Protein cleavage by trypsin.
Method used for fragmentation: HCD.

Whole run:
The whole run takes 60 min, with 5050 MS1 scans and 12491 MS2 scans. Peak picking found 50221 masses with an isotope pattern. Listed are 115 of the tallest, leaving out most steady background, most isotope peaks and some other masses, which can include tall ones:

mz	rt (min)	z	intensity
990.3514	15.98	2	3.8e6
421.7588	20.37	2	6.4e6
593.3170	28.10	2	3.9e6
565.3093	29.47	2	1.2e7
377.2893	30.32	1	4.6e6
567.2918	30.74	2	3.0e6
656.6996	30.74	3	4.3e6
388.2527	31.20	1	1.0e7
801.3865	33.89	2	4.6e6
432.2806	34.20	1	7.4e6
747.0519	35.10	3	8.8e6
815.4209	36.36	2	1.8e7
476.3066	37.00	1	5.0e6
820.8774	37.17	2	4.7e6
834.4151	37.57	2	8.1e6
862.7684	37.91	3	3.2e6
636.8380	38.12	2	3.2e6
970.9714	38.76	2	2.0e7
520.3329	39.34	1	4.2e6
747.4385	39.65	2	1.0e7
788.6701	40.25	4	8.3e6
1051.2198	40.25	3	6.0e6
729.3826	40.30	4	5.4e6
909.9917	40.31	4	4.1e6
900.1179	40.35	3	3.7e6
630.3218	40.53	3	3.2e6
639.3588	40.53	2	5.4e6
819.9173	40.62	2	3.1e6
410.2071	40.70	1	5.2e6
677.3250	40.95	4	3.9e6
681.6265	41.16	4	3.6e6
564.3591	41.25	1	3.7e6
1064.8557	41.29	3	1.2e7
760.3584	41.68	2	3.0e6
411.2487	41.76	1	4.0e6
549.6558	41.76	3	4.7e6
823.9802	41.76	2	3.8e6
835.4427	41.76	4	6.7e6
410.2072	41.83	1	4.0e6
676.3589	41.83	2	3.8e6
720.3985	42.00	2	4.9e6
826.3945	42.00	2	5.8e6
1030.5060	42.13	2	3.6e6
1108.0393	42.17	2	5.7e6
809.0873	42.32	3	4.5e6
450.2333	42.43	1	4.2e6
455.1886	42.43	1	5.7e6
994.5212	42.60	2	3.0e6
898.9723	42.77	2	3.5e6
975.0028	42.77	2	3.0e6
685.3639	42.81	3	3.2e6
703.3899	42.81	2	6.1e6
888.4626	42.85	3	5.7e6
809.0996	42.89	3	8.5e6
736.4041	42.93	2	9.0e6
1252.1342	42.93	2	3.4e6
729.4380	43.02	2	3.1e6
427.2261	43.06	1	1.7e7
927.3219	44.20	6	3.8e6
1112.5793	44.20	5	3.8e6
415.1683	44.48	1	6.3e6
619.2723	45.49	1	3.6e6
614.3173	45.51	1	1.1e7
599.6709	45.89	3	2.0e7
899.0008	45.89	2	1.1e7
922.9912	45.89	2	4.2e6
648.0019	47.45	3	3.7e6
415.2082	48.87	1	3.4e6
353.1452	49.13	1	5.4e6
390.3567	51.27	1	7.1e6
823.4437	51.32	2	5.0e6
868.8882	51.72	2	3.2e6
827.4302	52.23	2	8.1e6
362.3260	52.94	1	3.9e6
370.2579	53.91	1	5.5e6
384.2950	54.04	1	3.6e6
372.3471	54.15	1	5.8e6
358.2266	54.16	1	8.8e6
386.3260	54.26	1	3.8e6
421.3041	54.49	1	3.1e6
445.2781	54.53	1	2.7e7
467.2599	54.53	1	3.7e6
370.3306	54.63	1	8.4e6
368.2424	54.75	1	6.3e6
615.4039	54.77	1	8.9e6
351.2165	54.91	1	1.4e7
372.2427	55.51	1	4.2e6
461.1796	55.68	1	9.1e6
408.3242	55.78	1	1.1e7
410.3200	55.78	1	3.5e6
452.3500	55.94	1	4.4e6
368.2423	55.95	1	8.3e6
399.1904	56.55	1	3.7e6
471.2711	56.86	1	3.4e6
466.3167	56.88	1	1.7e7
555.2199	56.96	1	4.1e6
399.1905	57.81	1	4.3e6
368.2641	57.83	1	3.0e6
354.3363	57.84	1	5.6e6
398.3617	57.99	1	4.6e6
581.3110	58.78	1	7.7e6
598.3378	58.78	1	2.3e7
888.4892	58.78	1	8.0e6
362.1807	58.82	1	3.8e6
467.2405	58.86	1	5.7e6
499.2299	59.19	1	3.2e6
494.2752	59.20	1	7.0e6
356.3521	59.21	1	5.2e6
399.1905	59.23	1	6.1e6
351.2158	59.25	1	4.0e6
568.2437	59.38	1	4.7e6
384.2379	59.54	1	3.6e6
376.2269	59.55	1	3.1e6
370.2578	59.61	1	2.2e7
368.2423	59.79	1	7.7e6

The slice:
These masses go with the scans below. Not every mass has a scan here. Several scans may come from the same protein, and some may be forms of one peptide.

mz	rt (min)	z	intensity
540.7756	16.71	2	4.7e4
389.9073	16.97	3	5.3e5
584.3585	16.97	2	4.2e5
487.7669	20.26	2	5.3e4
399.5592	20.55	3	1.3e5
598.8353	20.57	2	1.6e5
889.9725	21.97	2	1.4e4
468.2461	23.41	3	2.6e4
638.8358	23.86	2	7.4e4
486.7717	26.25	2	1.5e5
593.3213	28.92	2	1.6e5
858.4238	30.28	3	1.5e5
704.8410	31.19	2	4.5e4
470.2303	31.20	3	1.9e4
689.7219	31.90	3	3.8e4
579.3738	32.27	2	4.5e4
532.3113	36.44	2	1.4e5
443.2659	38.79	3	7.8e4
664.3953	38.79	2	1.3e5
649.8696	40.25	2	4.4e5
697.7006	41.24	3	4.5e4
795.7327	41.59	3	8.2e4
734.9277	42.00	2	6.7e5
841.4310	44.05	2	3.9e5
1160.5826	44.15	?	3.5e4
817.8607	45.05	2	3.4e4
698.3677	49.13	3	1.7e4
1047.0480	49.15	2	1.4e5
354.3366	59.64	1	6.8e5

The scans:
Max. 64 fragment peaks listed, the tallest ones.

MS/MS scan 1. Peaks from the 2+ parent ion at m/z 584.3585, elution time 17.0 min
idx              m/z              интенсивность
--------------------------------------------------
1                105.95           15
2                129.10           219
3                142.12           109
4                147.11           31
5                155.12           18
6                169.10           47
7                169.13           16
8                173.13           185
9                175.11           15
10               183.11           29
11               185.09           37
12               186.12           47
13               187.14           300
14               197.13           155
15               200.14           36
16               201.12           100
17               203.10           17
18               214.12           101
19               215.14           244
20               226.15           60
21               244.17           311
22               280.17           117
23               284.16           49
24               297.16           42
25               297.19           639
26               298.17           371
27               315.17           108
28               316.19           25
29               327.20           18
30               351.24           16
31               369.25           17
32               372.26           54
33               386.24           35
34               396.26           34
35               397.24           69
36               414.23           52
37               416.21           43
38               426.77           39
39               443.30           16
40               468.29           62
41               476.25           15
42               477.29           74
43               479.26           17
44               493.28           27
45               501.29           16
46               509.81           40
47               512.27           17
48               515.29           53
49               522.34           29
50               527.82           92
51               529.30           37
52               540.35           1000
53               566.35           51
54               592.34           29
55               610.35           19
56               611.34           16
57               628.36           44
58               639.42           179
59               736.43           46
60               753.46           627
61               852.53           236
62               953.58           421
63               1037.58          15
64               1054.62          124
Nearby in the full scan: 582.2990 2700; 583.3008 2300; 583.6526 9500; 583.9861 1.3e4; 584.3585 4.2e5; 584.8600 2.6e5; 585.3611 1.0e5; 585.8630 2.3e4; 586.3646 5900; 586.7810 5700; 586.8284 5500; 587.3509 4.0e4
Putative peptide: ITTVNVPAKPK
Match confidence: near certain
Matched peaks: {"129.10": "y1-H2O", "147.11": "y1", "169.10": "internal PA", "173.13": "internal TV-CO", "175.11": "internal TT-CO", "183.11": "internal TV-H2O", "185.09": "internal TT-H2O", "186.12": "internal VN-CO", "187.14": "a2", "197.13": "b2-H2O", "200.14": "internal AK", "201.12": "internal TV", "203.10": "internal TT", "214.12": "internal VN", "215.14": "b2", "226.15": "y2-H2O", "244.17": "y2", "297.16": "internal TVN-H2O", "297.19": "internal PAK", "298.17": "b3-H2O", "315.17": "internal TVN", "316.19": "b3", "372.26": "y3", "396.26": "internal VPAK", "397.24": "b4-H2O", "414.23": "internal TVNV", "416.21": "internal TTVN", "426.77": "y8^2", "443.30": "y4", "468.29": "y9-H2O^2", "477.29": "y9^2", "512.27": "b5-NH3", "527.82": "y10^2", "529.30": "b5", "540.35": "y5", "610.35": "b6-H2O", "611.34": "b6-NH3", "628.36": "b6", "639.42": "y6", "736.43": "y7-NH3", "753.46": "y7", "852.53": "y8", "953.58": "y9", "1054.62": "y10"}

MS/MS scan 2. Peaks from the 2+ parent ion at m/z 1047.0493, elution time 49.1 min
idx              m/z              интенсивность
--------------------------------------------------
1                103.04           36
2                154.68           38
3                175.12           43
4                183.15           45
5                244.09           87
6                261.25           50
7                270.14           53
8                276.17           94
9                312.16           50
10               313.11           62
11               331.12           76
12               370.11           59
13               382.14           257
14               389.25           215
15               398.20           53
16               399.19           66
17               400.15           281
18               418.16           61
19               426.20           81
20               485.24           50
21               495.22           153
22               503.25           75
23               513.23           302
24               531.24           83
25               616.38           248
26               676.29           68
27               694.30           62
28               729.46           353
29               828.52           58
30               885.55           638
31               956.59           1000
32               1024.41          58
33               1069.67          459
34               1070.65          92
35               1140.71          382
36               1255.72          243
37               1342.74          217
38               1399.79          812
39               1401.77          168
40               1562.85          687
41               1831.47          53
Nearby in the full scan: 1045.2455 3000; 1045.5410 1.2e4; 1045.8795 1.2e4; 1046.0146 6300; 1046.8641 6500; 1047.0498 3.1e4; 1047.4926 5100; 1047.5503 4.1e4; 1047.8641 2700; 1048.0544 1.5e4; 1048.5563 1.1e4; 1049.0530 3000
Putative peptide: DGASSIYGSDAIAGVINIITR
Match confidence: near certain
Matched peaks: {"175.12": "y1", "244.09": "b3", "276.17": "y2", "313.11": "b4-H2O", "331.12": "b4", "389.25": "y3", "400.15": "b5-H2O", "418.16": "b5", "503.25": "a6", "513.23": "b6-H2O", "531.24": "b6", "616.38": "y5", "676.29": "b7-H2O", "694.30": "b7", "729.46": "y6", "828.52": "y7", "885.55": "y8", "956.59": "y9", "1024.41": "b11", "1069.67": "y10", "1140.71": "y11", "1399.79": "y14", "1562.85": "y15"}

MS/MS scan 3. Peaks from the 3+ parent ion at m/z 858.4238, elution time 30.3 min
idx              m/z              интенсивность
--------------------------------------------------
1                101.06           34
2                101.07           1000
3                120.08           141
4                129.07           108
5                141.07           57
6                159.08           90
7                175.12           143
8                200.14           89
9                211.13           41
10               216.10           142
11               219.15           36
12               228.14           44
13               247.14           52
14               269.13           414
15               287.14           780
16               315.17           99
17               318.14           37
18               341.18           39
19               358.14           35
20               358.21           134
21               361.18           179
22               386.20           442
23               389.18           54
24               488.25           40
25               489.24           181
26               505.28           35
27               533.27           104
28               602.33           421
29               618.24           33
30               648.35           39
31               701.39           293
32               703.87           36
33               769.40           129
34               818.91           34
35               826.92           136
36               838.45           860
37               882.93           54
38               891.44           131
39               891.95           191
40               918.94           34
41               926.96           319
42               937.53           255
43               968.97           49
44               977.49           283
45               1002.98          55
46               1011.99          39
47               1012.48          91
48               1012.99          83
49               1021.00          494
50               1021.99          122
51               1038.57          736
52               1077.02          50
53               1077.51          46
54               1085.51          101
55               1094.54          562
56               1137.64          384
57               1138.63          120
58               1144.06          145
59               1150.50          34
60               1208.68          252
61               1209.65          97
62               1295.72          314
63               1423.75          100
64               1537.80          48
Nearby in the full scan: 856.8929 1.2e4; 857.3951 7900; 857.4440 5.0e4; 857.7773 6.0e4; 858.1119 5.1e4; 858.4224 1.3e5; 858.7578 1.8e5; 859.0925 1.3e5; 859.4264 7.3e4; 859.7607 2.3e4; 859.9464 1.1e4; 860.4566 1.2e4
Putative peptide: ASQVFSTAEDNQSAVTVHVLQGER
Match confidence: near certain
Matched peaks: {"101.07": "imm(Q)", "120.08": "imm(F)", "141.07": "b2-H2O", "159.08": "b2", "175.12": "y1", "200.14": "internal QV-CO", "216.10": "internal SQ", "219.15": "internal VF-CO", "228.14": "internal QV", "247.14": "internal VF", "269.13": "b3-H2O", "287.14": "b3", "315.17": "internal SQV", "358.14": "internal DNQ", "358.21": "a4", "361.18": "y3", "386.20": "b4", "489.24": "y4", "505.28": "a5", "533.27": "b5", "602.33": "y5", "648.35": "y12^2", "701.39": "y6", "703.87": "y13-NH3^2", "769.40": "y14^2", "826.92": "y15^2", "838.45": "y7", "882.93": "y16-NH3^2", "891.44": "y16^2", "891.95": "y16^2 M+1", "926.96": "y17^2", "937.53": "y8", "968.97": "y18-NH3^2", "977.49": "y18^2", "1011.99": "y19-H2O^2", "1012.48": "y19-NH3^2", "1021.00": "y19^2", "1038.57": "y9", "1085.51": "y20-H2O^2", "1094.54": "y20^2", "1137.64": "y10", "1144.06": "y21^2", "1150.50": "b11", "1208.68": "y11", "1295.72": "y12", "1423.75": "y13", "1537.80": "y14"}

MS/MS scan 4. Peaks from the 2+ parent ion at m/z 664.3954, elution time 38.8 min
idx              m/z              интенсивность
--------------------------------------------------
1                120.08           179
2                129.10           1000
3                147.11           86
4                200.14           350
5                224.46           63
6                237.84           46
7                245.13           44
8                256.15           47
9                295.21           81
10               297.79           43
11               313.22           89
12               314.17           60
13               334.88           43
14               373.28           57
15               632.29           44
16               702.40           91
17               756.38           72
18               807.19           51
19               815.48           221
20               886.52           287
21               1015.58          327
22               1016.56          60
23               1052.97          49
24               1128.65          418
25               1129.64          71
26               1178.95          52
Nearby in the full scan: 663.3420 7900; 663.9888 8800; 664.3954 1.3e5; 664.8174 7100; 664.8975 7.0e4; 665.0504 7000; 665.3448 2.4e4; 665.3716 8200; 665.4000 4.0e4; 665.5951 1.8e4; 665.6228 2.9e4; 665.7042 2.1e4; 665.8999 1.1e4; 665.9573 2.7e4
Putative peptide: AKLEALVDDLIK
Match confidence: near certain
Matched peaks: {"129.10": "y1-H2O", "147.11": "y1", "200.14": "b2", "295.21": "b3-H2O", "313.22": "b3", "314.17": "internal LEA", "373.28": "y3", "702.40": "y6", "815.48": "y7", "886.52": "y8", "1015.58": "y9", "1128.65": "y10"}

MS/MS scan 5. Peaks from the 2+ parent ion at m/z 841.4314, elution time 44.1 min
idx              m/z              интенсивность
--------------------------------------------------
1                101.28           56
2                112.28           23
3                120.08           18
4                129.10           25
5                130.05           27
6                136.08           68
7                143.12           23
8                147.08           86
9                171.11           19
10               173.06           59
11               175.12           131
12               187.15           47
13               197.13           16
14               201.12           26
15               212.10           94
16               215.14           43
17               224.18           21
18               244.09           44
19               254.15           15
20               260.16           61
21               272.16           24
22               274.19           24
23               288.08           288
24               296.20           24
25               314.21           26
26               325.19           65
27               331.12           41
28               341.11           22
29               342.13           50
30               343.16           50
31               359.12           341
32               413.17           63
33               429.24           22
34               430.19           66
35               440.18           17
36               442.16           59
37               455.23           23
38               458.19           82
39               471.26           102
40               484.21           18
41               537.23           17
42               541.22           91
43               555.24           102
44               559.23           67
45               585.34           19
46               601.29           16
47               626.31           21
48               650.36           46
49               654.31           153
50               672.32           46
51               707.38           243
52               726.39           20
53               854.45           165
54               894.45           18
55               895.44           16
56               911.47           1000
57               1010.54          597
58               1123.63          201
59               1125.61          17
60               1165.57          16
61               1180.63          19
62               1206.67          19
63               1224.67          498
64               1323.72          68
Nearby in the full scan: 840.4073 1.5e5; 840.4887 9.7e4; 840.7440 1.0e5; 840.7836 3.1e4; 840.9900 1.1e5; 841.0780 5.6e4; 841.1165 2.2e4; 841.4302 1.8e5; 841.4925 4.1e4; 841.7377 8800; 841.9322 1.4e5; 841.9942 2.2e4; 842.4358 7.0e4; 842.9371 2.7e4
Putative peptide: DGDAVTLVGFGTFQVR
Match confidence: near certain
Matched peaks: {"120.08": "imm(F)", "143.12": "internal AV-CO", "171.11": "internal AV", "173.06": "b2", "175.12": "y1", "187.15": "internal TL-CO", "197.13": "internal TL-H2O", "201.12": "internal VT", "215.14": "internal TL", "244.09": "internal GDA", "254.15": "internal AVT-H2O", "272.16": "internal AVT", "274.19": "y2", "288.08": "b3", "296.20": "internal VTL-H2O", "314.21": "internal VTL", "331.12": "a4", "341.11": "b4-H2O", "343.16": "internal GDAV", "359.12": "b4", "430.19": "a5", "440.18": "b5-H2O", "458.19": "b5", "541.22": "b6-H2O", "559.23": "b6", "650.36": "y5", "654.31": "b7-H2O", "672.32": "b7", "707.38": "y6", "854.45": "y7", "894.45": "y8-NH3", "911.47": "y8", "1010.54": "y9", "1123.63": "y10", "1206.67": "y11-H2O", "1224.67": "y11"}

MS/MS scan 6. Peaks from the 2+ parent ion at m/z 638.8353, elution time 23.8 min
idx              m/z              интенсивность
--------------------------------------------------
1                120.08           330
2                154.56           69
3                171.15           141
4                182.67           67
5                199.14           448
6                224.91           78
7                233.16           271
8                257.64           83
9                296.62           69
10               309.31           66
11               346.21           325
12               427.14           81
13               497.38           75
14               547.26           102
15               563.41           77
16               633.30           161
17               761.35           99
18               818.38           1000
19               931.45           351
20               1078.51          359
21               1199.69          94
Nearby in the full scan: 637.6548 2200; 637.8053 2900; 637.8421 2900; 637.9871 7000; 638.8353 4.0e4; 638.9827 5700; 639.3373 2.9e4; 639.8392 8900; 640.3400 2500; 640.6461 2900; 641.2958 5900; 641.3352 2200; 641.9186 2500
Putative peptide: VVFIGQSADNAR
Match confidence: very likely
Matched peaks: {"120.08": "imm(F)", "171.15": "a2", "199.14": "b2", "346.21": "b3", "633.30": "y6", "761.35": "y7", "818.38": "y8", "931.45": "y9", "1078.51": "y10"}

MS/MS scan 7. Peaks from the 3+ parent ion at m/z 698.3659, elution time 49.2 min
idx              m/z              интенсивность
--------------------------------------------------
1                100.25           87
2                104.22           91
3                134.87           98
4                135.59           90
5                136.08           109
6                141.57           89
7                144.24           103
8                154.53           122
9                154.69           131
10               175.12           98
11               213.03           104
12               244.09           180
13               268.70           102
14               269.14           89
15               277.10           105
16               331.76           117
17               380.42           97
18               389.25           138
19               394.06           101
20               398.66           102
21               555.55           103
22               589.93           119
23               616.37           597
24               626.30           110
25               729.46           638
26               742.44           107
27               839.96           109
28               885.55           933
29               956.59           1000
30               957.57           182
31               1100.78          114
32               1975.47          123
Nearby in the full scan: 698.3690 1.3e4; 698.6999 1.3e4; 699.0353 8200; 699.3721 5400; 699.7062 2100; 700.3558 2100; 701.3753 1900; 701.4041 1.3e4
Same neutral mass as scan 2, at another charge and at about the same time. Shared peaks include scan 2's b3, y1, y3, y5, y6, y8 and y9.
Putative peptide: DGASSIYGSDAIAGVINIITR
Match confidence: very likely
Matched peaks: {"136.08": "imm(Y)", "175.12": "y1", "244.09": "b3", "389.25": "y3", "616.37": "y5", "729.46": "y6", "885.55": "y8", "956.59": "y9"}

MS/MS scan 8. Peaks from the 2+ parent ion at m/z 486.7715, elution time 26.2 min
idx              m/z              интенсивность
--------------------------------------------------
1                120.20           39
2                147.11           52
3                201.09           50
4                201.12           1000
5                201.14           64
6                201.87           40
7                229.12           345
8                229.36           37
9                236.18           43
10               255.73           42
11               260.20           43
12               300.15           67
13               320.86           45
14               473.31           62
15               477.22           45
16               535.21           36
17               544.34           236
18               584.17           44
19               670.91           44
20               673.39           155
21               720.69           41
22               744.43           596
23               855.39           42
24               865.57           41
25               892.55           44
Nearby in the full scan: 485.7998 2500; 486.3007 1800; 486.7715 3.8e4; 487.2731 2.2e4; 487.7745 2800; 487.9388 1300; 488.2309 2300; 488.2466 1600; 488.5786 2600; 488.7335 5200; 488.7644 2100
Putative peptide: DLAEAGGVLK
Match confidence: near certain
Matched peaks: {"147.11": "y1", "201.09": "internal AE", "201.12": "a2", "229.12": "b2", "260.20": "y2", "300.15": "b3", "473.31": "y5", "544.34": "y6", "673.39": "y7", "744.43": "y8"}

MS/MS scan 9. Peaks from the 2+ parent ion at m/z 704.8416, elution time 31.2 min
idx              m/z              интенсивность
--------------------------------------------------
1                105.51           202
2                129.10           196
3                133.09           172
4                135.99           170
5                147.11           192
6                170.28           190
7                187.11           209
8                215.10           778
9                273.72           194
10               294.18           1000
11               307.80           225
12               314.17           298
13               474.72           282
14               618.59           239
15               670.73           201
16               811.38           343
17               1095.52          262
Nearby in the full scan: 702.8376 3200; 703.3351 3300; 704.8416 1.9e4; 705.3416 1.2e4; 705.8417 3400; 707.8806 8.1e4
Putative peptide: DVVFHDVTSDFK
Match confidence: near certain
Matched peaks: {"129.10": "y1-H2O", "147.11": "y1", "187.11": "a2", "215.10": "b2", "294.18": "y2", "314.17": "b3", "474.72": "y8^2", "811.38": "y7", "1095.52": "y9"}

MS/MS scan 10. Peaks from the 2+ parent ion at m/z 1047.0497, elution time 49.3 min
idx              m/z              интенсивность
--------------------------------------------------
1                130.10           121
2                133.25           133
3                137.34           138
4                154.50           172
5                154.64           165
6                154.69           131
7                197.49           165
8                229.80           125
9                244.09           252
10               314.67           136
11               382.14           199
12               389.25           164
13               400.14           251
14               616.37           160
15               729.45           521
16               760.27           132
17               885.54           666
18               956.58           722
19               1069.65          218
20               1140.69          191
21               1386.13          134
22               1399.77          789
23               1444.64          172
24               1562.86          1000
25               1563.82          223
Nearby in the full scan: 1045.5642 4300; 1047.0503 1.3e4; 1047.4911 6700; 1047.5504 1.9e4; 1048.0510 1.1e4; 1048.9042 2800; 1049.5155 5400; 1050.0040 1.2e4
The same precursor as scan 2 and at about the same time. Recurring here: that scan's y5, y6, y8, y9, y10, y11, y14 and y15.
Putative peptide: DGASSIYGSDAIAGVINIITR
Match confidence: very likely
Matched peaks: {"244.09": "b3", "389.25": "y3", "400.14": "b5-H2O", "616.37": "y5", "729.45": "y6", "885.54": "y8", "956.58": "y9", "1069.65": "y10", "1140.69": "y11", "1399.77": "y14", "1562.86": "y15"}

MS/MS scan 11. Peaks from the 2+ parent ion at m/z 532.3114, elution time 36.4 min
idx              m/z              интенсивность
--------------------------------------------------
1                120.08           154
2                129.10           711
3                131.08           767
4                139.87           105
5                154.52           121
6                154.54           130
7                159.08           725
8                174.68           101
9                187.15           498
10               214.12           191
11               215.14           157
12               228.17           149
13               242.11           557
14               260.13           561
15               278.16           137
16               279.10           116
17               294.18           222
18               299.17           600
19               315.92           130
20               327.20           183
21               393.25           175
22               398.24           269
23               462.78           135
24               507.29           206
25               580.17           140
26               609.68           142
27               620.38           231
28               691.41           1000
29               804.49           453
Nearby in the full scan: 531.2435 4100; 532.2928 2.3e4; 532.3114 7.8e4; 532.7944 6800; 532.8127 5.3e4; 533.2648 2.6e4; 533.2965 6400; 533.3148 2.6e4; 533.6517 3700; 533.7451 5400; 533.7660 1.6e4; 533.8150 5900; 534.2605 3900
Putative peptide: SATLALNVKF
Match confidence: near certain
Matched peaks: {"120.08": "imm(F)", "131.08": "a2", "159.08": "b2", "187.15": "internal TL-CO", "214.12": "internal NV", "215.14": "internal TL", "228.17": "internal VK", "242.11": "b3-H2O", "260.13": "b3", "294.18": "y2", "299.17": "internal ALN", "327.20": "internal LNV", "393.25": "y3", "398.24": "internal ALNV", "507.29": "y4", "620.38": "y5", "691.41": "y6", "804.49": "y7"}

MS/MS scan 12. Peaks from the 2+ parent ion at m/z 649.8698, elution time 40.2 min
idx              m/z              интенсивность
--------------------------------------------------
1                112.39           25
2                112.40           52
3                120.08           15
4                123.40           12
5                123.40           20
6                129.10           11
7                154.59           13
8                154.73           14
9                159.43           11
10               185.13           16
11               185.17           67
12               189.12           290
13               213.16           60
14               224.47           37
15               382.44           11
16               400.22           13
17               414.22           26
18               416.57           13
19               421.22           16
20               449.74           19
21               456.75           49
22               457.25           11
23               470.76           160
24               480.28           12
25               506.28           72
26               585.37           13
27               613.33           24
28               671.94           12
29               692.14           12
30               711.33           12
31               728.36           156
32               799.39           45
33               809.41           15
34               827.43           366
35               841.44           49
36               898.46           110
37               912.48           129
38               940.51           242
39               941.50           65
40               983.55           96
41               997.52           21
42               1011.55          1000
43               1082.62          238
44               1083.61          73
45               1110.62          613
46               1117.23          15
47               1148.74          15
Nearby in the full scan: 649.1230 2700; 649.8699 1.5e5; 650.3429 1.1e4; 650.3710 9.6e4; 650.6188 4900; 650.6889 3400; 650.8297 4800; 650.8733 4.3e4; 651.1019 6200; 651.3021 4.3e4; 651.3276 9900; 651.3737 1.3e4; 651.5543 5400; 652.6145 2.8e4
Putative peptide: VLREDDVLAVIG
Match confidence: near certain
Matched peaks: {"185.13": "internal LA", "185.17": "a2", "189.12": "y2", "213.16": "b2", "414.22": "b7^2", "470.76": "b8^2", "506.28": "b9^2", "613.33": "b5", "711.33": "b6-NH3", "728.36": "b6", "809.41": "b7-H2O", "827.43": "b7", "940.51": "b8", "983.55": "a9", "1011.55": "b9", "1082.62": "a10", "1110.62": "b10"}

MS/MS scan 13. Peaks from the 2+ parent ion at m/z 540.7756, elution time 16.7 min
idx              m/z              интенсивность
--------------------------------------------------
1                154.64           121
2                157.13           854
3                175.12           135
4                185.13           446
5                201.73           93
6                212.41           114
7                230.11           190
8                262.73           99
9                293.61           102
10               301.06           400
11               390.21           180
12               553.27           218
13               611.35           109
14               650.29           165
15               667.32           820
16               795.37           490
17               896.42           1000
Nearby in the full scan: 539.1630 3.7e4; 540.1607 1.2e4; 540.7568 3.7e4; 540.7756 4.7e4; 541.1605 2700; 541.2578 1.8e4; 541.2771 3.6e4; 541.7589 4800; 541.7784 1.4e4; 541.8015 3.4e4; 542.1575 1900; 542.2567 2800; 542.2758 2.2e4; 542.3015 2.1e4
Putative peptide: AITQNYGTGR
Match confidence: near certain
Matched peaks: {"157.13": "a2", "175.12": "y1", "185.13": "b2", "230.11": "internal TQ", "390.21": "y4", "553.27": "y5", "650.29": "y6-NH3", "667.32": "y6", "795.37": "y7", "896.42": "y8"}

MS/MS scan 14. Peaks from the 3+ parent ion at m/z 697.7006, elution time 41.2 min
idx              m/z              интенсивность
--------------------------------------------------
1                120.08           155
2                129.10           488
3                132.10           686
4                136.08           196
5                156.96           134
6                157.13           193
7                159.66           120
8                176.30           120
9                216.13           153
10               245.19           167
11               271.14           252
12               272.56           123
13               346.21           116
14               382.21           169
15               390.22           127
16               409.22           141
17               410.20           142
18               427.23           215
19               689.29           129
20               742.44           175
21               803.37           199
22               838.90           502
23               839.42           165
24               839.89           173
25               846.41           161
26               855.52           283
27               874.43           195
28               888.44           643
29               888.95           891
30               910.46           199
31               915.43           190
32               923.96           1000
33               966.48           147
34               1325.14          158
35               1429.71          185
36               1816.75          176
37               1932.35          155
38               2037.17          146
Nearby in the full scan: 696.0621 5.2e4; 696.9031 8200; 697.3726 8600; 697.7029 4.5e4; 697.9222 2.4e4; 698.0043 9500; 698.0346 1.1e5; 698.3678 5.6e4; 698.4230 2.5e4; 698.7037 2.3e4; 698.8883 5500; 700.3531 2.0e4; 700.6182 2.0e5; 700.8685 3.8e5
Putative peptide: GVNFDFDKSNLRPDAVAIL
Match confidence: very likely
Matched peaks: {"120.08": "imm(F)", "129.10": "a2", "132.10": "y1", "216.13": "internal KS", "245.19": "y2", "271.14": "b3", "838.90": "b15^2", "888.44": "b16^2", "923.96": "b17^2"}

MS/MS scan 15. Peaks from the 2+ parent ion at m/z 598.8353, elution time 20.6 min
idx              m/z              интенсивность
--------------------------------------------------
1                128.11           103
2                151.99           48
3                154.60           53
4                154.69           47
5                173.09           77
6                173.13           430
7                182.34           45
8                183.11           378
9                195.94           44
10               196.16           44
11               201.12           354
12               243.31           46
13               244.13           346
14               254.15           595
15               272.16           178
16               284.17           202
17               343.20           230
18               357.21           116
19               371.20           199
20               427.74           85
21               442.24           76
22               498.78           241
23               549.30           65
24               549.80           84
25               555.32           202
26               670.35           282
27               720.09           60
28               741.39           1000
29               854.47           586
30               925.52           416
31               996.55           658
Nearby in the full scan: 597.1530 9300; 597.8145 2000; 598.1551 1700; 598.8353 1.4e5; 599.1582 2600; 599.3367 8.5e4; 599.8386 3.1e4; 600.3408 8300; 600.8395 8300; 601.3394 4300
Putative peptide: VTAALADLASHK
Match confidence: near certain
Matched peaks: {"173.09": "internal TA", "173.13": "a2", "183.11": "b2-H2O", "201.12": "b2", "244.13": "internal TAA", "254.15": "b3-H2O", "272.16": "b3", "284.17": "y2", "343.20": "b4", "357.21": "internal TAAL", "371.20": "y3", "427.74": "y8^2", "442.24": "y4", "498.78": "y10^2", "549.30": "y11^2", "549.80": "y11^2 M+1", "555.32": "y5", "670.35": "y6", "741.39": "y7", "854.47": "y8", "925.52": "y9", "996.55": "y10"}

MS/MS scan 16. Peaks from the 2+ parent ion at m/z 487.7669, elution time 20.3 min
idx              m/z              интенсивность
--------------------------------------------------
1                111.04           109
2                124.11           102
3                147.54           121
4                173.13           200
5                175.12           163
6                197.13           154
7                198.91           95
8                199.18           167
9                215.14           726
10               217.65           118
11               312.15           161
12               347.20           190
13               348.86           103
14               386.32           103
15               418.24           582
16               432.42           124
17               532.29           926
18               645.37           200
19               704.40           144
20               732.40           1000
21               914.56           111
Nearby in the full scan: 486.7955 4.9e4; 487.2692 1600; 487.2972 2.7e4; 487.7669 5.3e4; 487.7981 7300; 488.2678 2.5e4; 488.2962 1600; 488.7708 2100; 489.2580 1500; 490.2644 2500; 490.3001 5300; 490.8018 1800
Putative peptide: ELSLNAATR
Match confidence: near certain
Matched peaks: {"175.12": "y1", "215.14": "a2", "312.15": "b3-H2O", "347.20": "y3", "418.24": "y4", "532.29": "y5", "645.37": "y6", "732.40": "y7"}

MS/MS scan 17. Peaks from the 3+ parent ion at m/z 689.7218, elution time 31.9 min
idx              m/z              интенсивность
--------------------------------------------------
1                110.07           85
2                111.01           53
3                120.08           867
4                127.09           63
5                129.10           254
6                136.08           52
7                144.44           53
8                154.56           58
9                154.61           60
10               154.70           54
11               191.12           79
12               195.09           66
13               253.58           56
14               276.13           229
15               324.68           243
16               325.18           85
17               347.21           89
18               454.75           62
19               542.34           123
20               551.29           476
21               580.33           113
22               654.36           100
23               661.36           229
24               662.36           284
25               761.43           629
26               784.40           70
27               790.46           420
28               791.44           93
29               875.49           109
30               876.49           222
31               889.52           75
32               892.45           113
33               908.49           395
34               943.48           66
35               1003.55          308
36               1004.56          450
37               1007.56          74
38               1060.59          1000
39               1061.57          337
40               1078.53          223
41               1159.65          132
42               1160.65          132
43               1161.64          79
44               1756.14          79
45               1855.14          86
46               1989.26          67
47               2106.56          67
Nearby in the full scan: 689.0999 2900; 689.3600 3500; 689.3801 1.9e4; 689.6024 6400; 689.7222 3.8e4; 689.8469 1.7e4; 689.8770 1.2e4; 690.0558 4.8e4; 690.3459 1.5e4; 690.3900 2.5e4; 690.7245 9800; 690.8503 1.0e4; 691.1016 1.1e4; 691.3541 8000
Putative peptide: HGALTAPIFVGGGVTFAAKPR
Match confidence: near certain
Matched peaks: {"110.07": "imm(H)", "120.08": "imm(F)", "195.09": "b2", "324.68": "b7^2", "454.75": "b9^2", "542.34": "y5", "551.29": "b6", "580.33": "y12^2", "761.43": "b8", "790.46": "y7", "889.52": "y8", "908.49": "b9", "1003.55": "y10", "1007.56": "b10", "1060.59": "y11", "1159.65": "y12", "1160.65": "y12 M+1"}

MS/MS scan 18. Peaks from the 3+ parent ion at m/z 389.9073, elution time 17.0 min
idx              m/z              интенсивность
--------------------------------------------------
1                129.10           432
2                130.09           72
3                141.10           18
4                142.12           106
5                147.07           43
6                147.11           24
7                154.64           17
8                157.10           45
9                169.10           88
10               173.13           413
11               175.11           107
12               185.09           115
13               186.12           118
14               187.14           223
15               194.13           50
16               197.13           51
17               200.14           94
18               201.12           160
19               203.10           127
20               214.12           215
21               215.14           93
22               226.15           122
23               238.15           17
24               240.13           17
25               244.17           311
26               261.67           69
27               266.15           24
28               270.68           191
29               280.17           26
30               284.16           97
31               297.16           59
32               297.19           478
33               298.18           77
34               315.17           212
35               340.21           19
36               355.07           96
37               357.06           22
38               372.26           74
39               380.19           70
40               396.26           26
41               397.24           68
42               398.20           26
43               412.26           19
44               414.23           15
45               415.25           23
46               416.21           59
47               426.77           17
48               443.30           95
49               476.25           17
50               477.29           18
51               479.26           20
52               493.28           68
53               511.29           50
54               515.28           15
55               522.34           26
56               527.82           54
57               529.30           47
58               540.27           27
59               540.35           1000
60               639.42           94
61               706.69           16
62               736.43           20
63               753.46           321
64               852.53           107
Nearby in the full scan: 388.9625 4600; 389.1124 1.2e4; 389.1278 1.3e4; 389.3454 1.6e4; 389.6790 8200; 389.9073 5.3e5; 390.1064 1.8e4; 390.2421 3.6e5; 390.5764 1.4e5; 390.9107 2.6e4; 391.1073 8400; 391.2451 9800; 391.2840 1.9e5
The same neutral mass as scan 1, at another charge and at about the same time. The peaks in common include scan 1's y4, y5, y6, y7, y8, y8^2, y9^2 and y10^2.
Putative peptide: ITTVNVPAKPK
Match confidence: near certain
Matched peaks: {"129.10": "y1-H2O", "130.09": "y1-NH3", "141.10": "internal PA-CO", "147.11": "y1", "169.10": "internal PA", "173.13": "internal TV-CO", "175.11": "internal TT-CO", "185.09": "internal TT-H2O", "186.12": "internal VN-CO", "187.14": "a2", "197.13": "b2-H2O", "200.14": "internal AK", "201.12": "internal TV", "203.10": "internal TT", "214.12": "internal VN", "215.14": "b2", "226.15": "y2-H2O", "244.17": "y2", "270.68": "y5^2", "297.16": "internal TVN-H2O", "297.19": "internal PAK", "298.18": "b3-H2O", "315.17": "internal TVN", "372.26": "y3", "396.26": "internal VPAK", "397.24": "b4-H2O", "414.23": "internal TVNV", "415.25": "b4", "416.21": "internal TTVN", "426.77": "y8^2", "443.30": "y4", "477.29": "y9^2", "511.29": "b5-H2O", "527.82": "y10^2", "529.30": "b5", "540.35": "y5", "639.42": "y6", "736.43": "y7-NH3", "753.46": "y7", "852.53": "y8"}

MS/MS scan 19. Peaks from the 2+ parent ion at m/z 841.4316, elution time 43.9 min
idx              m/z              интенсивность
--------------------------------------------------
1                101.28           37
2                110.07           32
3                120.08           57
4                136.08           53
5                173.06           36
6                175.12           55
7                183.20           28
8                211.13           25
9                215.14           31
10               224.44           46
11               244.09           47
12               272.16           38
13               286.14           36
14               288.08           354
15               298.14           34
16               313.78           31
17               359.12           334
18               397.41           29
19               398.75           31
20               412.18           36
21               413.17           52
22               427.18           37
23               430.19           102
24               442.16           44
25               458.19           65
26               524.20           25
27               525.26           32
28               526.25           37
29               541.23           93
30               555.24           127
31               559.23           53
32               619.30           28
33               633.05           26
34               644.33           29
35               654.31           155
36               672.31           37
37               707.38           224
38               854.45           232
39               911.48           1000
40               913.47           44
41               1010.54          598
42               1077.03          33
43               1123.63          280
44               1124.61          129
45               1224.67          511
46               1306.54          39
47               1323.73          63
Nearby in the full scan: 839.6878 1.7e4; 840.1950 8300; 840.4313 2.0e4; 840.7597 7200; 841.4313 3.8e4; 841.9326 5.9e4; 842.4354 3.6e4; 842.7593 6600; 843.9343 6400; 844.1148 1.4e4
Same precursor as scan 5 and at about the same time. Shared peaks include scan 5's b7, y1, y6, y7, y8, y9, y10 and y11.
Putative peptide: DGDAVTLVGFGTFQVR
Match confidence: near certain
Matched peaks: {"120.08": "imm(F)", "173.06": "b2", "175.12": "y1", "215.14": "internal TL", "244.09": "internal GDA", "272.16": "internal AVT", "286.14": "internal DAV", "288.08": "b3", "359.12": "b4", "430.19": "a5", "458.19": "b5", "541.23": "b6-H2O", "559.23": "b6", "654.31": "b7-H2O", "672.31": "b7", "707.38": "y6", "854.45": "y7", "911.48": "y8", "1010.54": "y9", "1123.63": "y10", "1224.67": "y11", "1323.73": "y12"}

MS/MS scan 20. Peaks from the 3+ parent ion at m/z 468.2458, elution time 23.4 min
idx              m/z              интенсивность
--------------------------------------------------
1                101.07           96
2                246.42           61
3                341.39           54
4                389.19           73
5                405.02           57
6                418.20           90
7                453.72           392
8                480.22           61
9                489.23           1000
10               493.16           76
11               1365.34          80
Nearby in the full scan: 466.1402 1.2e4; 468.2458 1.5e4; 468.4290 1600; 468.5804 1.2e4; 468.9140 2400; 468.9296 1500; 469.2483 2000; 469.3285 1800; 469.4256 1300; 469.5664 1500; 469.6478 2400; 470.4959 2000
Putative peptide: VRGLC[+57.0215]EDELRR
Match confidence: long shot
Matched peaks: {"480.22": "b8^2", "489.23": "y7^2"}

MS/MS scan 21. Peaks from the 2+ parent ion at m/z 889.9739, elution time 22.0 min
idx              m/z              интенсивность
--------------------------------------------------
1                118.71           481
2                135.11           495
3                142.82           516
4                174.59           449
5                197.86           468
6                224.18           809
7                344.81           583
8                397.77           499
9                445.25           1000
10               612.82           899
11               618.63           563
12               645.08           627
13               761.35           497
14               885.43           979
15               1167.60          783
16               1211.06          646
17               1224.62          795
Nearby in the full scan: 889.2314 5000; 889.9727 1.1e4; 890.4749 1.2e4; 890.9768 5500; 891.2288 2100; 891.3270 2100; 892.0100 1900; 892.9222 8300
Putative peptide: GEVVAVGPGKPLDN[+0.9840]GNVR
Match confidence: toss-up
Matched peaks: {"445.25": "y4", "612.82": "y12^2", "885.43": "y8", "1167.60": "y11", "1224.62": "y12"}

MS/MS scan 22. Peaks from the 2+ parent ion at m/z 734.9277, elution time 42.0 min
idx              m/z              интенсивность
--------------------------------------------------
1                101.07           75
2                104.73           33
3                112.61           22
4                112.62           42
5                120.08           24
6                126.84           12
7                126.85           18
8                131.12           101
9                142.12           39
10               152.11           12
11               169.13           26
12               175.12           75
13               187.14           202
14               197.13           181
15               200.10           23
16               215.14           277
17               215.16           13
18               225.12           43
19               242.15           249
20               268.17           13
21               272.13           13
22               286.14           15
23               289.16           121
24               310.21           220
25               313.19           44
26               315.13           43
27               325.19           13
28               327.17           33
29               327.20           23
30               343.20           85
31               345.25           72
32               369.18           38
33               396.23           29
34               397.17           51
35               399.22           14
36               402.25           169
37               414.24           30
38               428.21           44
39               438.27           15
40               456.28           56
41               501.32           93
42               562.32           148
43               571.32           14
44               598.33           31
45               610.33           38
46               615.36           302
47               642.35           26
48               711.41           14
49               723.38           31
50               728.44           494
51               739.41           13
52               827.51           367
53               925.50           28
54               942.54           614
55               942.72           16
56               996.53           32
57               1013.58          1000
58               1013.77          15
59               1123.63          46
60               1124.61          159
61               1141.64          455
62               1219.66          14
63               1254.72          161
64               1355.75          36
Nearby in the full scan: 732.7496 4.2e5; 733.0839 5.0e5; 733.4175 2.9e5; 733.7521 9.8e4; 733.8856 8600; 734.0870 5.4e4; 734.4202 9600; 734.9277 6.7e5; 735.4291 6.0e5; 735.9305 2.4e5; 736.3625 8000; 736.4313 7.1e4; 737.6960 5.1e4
Putative peptide: LTLQADVLNVLNR
Match confidence: near certain
Matched peaks: {"101.07": "imm(Q)", "175.12": "y1", "187.14": "a2", "197.13": "b2-H2O", "200.10": "internal QA", "215.14": "b2", "242.15": "internal LQ", "272.13": "y2-NH3", "286.14": "internal ADV", "289.16": "y2", "310.21": "b3-H2O", "313.19": "internal LQA", "315.13": "internal QAD", "325.19": "internal TLQ-H2O", "327.20": "internal VLN", "343.20": "internal TLQ", "399.22": "internal ADVL", "402.25": "y3", "414.24": "internal TLQA", "428.21": "internal LQAD", "438.27": "b4-H2O", "456.28": "b4", "501.32": "y4", "562.32": "y10-H2O^2", "571.32": "y10^2", "598.33": "y5-NH3", "615.36": "y5", "642.35": "b6", "711.41": "y6-NH3", "728.44": "y6", "827.51": "y7", "942.54": "y8", "1013.58": "y9", "1123.63": "y10-H2O", "1124.61": "y10-NH3", "1141.64": "y10", "1254.72": "y11"}

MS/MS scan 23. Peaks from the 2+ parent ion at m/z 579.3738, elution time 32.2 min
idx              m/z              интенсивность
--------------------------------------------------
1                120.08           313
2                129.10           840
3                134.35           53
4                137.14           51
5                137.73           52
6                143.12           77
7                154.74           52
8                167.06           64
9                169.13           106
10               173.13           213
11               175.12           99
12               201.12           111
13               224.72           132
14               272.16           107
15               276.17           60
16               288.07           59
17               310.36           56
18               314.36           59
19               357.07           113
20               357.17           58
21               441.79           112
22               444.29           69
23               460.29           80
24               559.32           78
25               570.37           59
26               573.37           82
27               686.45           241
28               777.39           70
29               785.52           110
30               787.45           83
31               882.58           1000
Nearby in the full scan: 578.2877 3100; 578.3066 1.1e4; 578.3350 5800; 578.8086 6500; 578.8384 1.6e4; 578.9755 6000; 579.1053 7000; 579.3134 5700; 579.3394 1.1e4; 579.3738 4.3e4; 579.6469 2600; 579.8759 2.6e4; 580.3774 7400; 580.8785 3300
Putative peptide: KFPVLILTAR
Match confidence: near certain
Matched peaks: {"120.08": "imm(F)", "175.12": "y1", "276.17": "b2", "441.79": "y8^2", "460.29": "y4", "570.37": "precursor-H2O^2", "573.37": "y5", "686.45": "y6", "785.52": "y7", "882.58": "y8"}

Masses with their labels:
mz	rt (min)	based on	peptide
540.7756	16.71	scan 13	AITQNYGTGR
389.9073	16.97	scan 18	ITTVNVPAKPK
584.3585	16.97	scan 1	ITTVNVPAKPK
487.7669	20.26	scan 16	ELSLNAATR
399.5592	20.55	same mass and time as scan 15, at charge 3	VTAALADLASHK
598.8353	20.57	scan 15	VTAALADLASHK
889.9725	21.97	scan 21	GEVVAVGPGKPLDN[+0.9840]GNVR (uncertain)
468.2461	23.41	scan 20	VRGLC[+57.0215]EDELRR (only a guess)
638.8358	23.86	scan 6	VVFIGQSADNAR
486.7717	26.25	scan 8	DLAEAGGVLK
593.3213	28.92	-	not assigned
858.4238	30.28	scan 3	ASQVFSTAEDNQSAVTVHVLQGER
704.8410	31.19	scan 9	DVVFHDVTSDFK
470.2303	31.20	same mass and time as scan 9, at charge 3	DVVFHDVTSDFK
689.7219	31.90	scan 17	HGALTAPIFVGGGVTFAAKPR
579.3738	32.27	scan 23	KFPVLILTAR
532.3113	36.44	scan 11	SATLALNVKF
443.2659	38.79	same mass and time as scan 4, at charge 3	AKLEALVDDLIK
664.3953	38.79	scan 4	AKLEALVDDLIK
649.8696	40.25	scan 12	VLREDDVLAVIG
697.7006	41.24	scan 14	GVNFDFDKSNLRPDAVAIL
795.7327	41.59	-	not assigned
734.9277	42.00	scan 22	LTLQADVLNVLNR
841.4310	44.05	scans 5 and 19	DGDAVTLVGFGTFQVR
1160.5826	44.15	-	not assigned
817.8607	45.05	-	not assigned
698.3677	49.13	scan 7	DGASSIYGSDAIAGVINIITR
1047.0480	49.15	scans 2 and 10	DGASSIYGSDAIAGVINIITR
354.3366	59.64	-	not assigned